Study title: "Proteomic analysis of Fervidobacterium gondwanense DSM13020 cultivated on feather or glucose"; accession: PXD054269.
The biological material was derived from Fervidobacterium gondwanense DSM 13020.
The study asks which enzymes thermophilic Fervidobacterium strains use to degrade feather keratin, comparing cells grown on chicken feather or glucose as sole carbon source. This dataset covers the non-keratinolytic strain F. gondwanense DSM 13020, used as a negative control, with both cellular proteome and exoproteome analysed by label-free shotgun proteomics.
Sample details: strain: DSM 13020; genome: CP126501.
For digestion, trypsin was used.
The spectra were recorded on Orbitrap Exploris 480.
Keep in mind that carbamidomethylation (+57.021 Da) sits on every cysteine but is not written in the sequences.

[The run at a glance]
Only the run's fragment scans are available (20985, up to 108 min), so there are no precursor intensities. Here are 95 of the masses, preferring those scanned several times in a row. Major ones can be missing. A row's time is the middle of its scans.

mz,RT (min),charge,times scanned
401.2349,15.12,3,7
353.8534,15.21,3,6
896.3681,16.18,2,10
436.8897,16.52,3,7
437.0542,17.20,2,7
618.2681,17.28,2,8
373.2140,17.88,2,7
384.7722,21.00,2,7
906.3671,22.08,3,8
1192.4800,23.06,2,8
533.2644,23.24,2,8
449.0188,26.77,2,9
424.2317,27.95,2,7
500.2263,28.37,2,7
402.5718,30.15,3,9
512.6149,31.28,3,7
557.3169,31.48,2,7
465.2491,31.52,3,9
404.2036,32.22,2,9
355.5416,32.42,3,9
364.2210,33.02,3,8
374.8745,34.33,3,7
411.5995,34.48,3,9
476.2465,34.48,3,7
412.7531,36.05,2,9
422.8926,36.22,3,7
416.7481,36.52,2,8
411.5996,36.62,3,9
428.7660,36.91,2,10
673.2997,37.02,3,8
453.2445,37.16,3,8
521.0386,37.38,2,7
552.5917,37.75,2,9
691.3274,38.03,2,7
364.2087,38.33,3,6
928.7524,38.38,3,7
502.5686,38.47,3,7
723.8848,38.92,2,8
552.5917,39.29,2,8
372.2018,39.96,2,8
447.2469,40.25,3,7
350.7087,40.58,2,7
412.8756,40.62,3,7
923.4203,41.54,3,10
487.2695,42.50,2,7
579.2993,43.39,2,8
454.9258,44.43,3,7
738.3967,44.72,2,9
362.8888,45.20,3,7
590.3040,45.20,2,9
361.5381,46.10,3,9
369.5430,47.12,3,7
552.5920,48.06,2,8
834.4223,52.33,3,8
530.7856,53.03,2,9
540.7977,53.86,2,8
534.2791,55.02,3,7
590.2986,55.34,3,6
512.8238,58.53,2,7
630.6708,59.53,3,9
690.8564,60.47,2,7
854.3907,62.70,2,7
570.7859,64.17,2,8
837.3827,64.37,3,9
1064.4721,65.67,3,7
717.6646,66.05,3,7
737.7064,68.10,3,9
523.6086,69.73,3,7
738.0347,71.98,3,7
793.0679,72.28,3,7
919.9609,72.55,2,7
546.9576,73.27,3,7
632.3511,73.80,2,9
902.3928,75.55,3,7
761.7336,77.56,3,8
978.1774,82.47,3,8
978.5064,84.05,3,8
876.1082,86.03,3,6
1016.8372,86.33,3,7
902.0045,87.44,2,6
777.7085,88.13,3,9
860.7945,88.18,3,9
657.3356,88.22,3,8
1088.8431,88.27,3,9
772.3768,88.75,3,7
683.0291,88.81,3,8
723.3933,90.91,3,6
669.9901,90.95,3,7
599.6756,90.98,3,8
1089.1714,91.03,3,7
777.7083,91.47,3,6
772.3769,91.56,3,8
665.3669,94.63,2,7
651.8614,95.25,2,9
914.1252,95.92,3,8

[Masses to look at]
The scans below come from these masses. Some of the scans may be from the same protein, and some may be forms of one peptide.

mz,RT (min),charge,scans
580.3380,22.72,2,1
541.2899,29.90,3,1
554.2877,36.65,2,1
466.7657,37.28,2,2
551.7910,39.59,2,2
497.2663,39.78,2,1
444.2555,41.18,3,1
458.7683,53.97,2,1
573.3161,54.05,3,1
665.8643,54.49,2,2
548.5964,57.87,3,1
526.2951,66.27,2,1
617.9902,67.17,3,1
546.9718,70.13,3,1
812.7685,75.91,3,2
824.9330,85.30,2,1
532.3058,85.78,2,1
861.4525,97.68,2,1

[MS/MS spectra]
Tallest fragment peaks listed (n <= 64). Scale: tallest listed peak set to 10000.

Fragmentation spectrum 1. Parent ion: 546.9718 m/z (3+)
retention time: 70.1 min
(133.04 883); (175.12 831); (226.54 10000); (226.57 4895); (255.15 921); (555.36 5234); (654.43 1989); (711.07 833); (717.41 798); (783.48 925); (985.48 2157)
Interpretation: DIRPITCEVGLLPR 0.90
Fragment matches:
y1+	175.12
y5+	555.36
y6+	654.43
y7+	783.48
b8+	985.48
y2-NH3+	255.15
immonium C(cam)	133.04

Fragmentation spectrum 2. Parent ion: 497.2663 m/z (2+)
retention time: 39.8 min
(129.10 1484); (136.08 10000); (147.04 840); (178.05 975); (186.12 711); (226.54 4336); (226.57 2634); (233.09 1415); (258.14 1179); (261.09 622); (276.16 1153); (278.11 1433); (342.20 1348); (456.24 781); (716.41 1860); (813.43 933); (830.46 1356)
Interpretation: YNVELVEK 0.90
Fragment matches:
y2+	276.16
y6+	716.41
y7+	830.46
b2+	278.11
y1-H2O+	129.10
y2-H2O+	258.14
y7-NH3+	813.43
b2-NH3+	261.09
VEL internal	342.20
immonium Y	136.08

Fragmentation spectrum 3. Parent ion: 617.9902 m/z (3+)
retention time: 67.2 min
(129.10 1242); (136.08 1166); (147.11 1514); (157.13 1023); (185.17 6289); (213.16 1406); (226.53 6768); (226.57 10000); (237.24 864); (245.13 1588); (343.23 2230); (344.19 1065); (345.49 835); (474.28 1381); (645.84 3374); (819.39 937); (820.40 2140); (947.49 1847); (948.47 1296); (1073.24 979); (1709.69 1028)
Interpretation: VLAYDPFVKETDMPVK 0.90
Fragment matches:
y1+	147.11
y3+	343.23
y4+	474.28
y7+	819.39
y8+	947.49
y11++	645.84
b2+	213.16
y1-H2O+	129.10
a2+	185.17
PF internal	245.13
immonium Y	136.08

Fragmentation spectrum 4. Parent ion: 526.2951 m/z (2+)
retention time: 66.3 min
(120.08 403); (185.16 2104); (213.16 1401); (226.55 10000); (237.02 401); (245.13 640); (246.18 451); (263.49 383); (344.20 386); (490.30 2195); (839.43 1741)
Interpretation: VLAYDPFVK 0.90
Fragment matches:
y2+	246.18
y4+	490.30
y7+	839.43
b2+	213.16
a2+	185.16
PF internal	245.13
PFV internal	344.20
immonium F	120.08

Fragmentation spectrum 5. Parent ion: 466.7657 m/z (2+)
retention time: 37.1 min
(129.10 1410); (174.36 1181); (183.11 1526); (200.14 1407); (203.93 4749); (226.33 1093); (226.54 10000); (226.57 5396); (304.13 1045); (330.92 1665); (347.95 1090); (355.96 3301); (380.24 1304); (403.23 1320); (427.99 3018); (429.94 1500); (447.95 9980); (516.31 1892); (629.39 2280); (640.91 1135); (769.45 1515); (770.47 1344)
Interpretation: VGM[Oxidation]LLVER 0.90
Fragment matches:
y3+	403.23
y4+	516.31
y5+	629.39
b3+	304.13
a2+	129.10

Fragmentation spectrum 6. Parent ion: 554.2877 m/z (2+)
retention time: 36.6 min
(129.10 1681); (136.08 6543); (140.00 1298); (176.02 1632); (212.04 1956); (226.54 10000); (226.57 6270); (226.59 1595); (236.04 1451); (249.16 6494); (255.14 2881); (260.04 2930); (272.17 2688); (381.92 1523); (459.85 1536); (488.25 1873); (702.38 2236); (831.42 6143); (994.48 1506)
Interpretation: LYETISEPR 0.99
Fragment matches:
y2+	272.17
y4+	488.25
y6+	702.38
y7+	831.42
y8+	994.48
y2-NH3+	255.14
a2+	249.16
immonium Y	136.08

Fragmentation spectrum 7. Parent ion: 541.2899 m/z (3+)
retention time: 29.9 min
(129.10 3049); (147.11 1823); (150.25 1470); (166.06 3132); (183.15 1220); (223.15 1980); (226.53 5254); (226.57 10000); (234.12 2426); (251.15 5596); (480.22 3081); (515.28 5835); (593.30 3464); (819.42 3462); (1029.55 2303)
Interpretation: IHINDPLDKQATEK 0.90
Fragment matches:
y1+	147.11
y7+	819.42
y9+	1029.55
y9++	515.28
b2+	251.15
b5+	593.30
y1-H2O+	129.10
a2+	223.15
HIND internal	480.22

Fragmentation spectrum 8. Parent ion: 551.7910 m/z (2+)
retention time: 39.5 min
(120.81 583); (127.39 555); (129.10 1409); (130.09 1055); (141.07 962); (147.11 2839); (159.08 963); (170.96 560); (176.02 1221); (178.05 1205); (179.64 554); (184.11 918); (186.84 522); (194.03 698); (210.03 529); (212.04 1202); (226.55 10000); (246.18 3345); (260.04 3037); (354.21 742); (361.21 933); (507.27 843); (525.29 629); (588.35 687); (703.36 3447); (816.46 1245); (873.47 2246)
Interpretation: AGTGLDNIDVK 0.99
Fragment matches:
y1+	147.11
y2+	246.18
y3+	361.21
y6+	703.36
y8+	873.47
y1-H2O+	129.10
y1-NH3+	130.09
y10-H2O++	507.27

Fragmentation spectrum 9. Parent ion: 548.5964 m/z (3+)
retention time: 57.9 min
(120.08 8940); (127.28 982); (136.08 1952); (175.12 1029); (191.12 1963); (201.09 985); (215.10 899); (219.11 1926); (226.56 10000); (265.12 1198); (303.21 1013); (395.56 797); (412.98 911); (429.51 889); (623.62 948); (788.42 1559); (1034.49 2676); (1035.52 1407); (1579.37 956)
Interpretation: FAEYVDMNELEKR 0.90
Fragment matches:
y1+	175.12
y2+	303.21
y6+	788.42
y8+	1034.49
b2+	219.11
a2+	191.12
AE internal	201.09
VD internal	215.10
immonium F	120.08
immonium Y	136.08

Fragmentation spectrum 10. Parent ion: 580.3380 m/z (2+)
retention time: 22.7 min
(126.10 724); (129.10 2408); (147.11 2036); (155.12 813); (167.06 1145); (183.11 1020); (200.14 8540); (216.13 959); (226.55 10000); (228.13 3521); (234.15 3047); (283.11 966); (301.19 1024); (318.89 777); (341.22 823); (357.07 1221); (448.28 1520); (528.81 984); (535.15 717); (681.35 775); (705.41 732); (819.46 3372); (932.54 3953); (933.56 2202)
Interpretation: NLINKETISK 0.99
Fragment matches:
y1+	147.11
y2+	234.15
y4+	448.28
y6+	705.41
y7+	819.46
y8+	932.54
b2+	228.13
b3+	341.22
y1-H2O+	129.10
y2-H2O+	216.13
a2+	200.14

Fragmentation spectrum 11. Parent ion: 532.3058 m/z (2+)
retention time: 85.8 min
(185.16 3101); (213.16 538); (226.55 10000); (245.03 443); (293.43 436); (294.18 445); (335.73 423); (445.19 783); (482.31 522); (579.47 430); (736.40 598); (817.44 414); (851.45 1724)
Interpretation: IVDLDTLFK 0.90
Fragment matches:
y2+	294.18
y7+	851.45
b2+	213.16
a2+	185.16

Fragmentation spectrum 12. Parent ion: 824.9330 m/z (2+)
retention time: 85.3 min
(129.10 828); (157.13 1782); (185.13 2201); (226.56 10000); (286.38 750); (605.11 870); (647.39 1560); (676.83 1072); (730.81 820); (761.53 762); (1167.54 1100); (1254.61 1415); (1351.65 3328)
Interpretation: AIIPSEDEFPYVIR 0.90
Fragment matches:
y5+	647.39
y10+	1254.61
y11+	1351.65
b2+	185.13
a2+	157.13

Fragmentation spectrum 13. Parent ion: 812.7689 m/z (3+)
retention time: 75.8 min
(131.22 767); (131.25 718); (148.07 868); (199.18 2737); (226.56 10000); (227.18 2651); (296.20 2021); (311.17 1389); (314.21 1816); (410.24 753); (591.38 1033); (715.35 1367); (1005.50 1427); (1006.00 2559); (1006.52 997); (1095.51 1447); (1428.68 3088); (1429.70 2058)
Interpretation: LLSLPNVVATPHVGASTFEAQER 0.60
Fragment matches:
y10+	1095.51
y13+	1428.68
y19++	1005.50
b2+	227.18
b3+	314.21
b3-H2O+	296.20
a2+	199.18
PNV internal	311.17
PNVV internal	410.24
y19++ 13C	1006.00

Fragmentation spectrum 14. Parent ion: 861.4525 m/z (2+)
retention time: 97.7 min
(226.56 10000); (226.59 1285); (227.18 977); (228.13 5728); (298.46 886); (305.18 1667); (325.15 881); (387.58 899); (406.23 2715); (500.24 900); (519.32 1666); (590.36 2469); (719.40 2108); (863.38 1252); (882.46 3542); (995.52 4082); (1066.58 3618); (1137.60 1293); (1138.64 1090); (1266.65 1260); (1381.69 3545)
Interpretation: GGIIDEAALYEALTTGK 0.99
Fragment matches:
y3+	305.18
y4+	406.23
y5+	519.32
y6+	590.36
y7+	719.40
y8+	882.46
y9+	995.52
y10+	1066.58
y11+	1137.60
y12+	1266.65
y13+	1381.69
b3+	228.13
II internal	227.18

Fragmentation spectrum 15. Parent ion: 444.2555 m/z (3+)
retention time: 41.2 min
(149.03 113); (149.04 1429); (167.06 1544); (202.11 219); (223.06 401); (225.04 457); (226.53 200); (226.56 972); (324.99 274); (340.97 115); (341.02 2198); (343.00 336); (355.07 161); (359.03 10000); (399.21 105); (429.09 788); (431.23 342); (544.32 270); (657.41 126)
Interpretation: MKDSVIIINAAR 0.90
Fragment matches:
y4+	431.23
y5+	544.32
y6+	657.41

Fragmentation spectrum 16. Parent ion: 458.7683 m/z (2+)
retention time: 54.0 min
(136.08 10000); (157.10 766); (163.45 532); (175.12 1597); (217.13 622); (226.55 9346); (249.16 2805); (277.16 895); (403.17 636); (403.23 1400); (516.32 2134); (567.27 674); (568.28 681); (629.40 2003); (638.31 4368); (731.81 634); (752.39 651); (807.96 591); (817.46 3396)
Against scan 5, this peptide measures about 15.99 Da lighter. Recurring here: that scan's y3+, y4+ and y5+.
Interpretation: VGMLLVER 0.99
Fragment matches:
y1+	175.12
y3+	403.23
y4+	516.32
y5+	629.40
y7+	817.46
b2+	157.10

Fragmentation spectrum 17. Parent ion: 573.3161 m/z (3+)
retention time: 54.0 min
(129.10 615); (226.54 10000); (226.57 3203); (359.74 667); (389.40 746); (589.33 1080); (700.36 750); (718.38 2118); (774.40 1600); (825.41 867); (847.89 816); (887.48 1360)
Interpretation: SATKVTADIIEAGSNLK 0.90
Fragment matches:
y6+	589.33
y7+	718.38
b8+	774.40
b9+	887.48
y1-H2O+	129.10
y7-H2O+	700.36

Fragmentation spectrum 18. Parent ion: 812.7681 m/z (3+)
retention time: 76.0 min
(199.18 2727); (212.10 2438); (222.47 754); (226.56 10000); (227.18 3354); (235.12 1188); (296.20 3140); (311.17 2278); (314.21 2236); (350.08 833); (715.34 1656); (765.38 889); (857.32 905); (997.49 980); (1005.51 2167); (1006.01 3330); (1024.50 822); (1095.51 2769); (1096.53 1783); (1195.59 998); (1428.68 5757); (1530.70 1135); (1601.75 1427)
Interpretation: LLSLPNVVATPHVGASTFEAQER 0.90
Fragment matches:
y10+	1095.51
y13+	1428.68
y14++	765.38
y19++	1005.51
b2+	227.18
b3+	314.21
b3-H2O+	296.20
a2+	199.18
PN internal	212.10
PH internal	235.12
PNV internal	311.17
y19++ 13C	1006.01

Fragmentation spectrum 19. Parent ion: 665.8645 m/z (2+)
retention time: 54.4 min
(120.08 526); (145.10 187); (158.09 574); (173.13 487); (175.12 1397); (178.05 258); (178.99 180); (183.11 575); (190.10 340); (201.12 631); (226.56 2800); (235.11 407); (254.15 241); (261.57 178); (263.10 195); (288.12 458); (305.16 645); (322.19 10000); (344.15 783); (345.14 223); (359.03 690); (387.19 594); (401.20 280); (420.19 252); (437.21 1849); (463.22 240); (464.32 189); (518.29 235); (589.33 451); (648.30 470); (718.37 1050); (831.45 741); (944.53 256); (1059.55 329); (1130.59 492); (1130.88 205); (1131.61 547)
Compared with scan 17, this peptide measures about 387.21 Da lighter. Shared peaks include that scan's y6+ and y7+. Shifted by that mass: that scan's b8+ to 387.19 (b4+ here).
Interpretation: VTADIIEAGSNLK 0.99
Fragment matches:
y5+	518.29
y6+	589.33
y7+	718.37
y8+	831.45
y9+	944.53
y10+	1059.55
y11+	1130.59
b2+	201.12
b4+	387.19
b2-H2O+	183.11
b3-H2O+	254.15
a2+	173.13
TAD internal	288.12
TADI internal	401.20

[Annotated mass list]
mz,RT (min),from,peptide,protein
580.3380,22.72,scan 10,NLINKETISK,D-3-phosphoglycerate dehydrogenase (A0A1M7SE84)
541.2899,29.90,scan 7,IHINDPLDKQATEK,D-3-phosphoglycerate dehydrogenase (A0A1M7SE84)
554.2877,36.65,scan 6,LYETISEPR,pnp
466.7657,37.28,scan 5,VGM[Oxidation]LLVER,D-3-phosphoglycerate dehydrogenase (A0A1M7SE84)
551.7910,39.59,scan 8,AGTGLDNIDVK,D-3-phosphoglycerate dehydrogenase (A0A1M7SE84)
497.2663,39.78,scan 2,YNVELVEK,pnp
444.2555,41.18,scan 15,MKDSVIIINAAR,D-3-phosphoglycerate dehydrogenase (A0A1M7SE84)
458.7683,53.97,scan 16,VGMLLVER,D-3-phosphoglycerate dehydrogenase (A0A1M7SE84)
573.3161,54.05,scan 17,SATKVTADIIEAGSNLK,D-3-phosphoglycerate dehydrogenase (A0A1M7SE84)
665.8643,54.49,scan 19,VTADIIEAGSNLK,D-3-phosphoglycerate dehydrogenase (A0A1M7SE84)
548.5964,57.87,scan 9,FAEYVDMNELEKR,pnp
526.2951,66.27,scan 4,VLAYDPFVK,D-3-phosphoglycerate dehydrogenase (A0A1M7SE84)
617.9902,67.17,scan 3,VLAYDPFVKETDMPVK,D-3-phosphoglycerate dehydrogenase (A0A1M7SE84)
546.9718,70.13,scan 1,DIRPITCEVGLLPR,pnp
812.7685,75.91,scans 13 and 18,LLSLPNVVATPHVGASTFEAQER,D-3-phosphoglycerate dehydrogenase (A0A1M7SE84)
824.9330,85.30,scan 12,AIIPSEDEFPYVIR,pnp
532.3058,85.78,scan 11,IVDLDTLFK,D-3-phosphoglycerate dehydrogenase (A0A1M7SE84)
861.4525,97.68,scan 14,GGIIDEAALYEALTTGK,D-3-phosphoglycerate dehydrogenase (A0A1M7SE84)

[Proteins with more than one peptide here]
- Scans 1, 2, 6, 9 and 12: 5 peptides of Polyribonucleotide nucleotidyltransferase (pnp, A0A1M7S546). These scans cover residues 237-257, 329-342, 419-432 and 543-551 of its 694 residues.
- Scans 3, 4, 5, 7, 8, 10, 11, 14, 15, 16, 17, 18 and 19: 12 peptides of D-3-phosphoglycerate dehydrogenase (SAMN02745226_00813, A0A1M7SE84). These scans cover residues 3-16, 49-65, 70-80, 165-189, 206-244 and 266-296 of its 303 residues. Scan 13 may belong here too.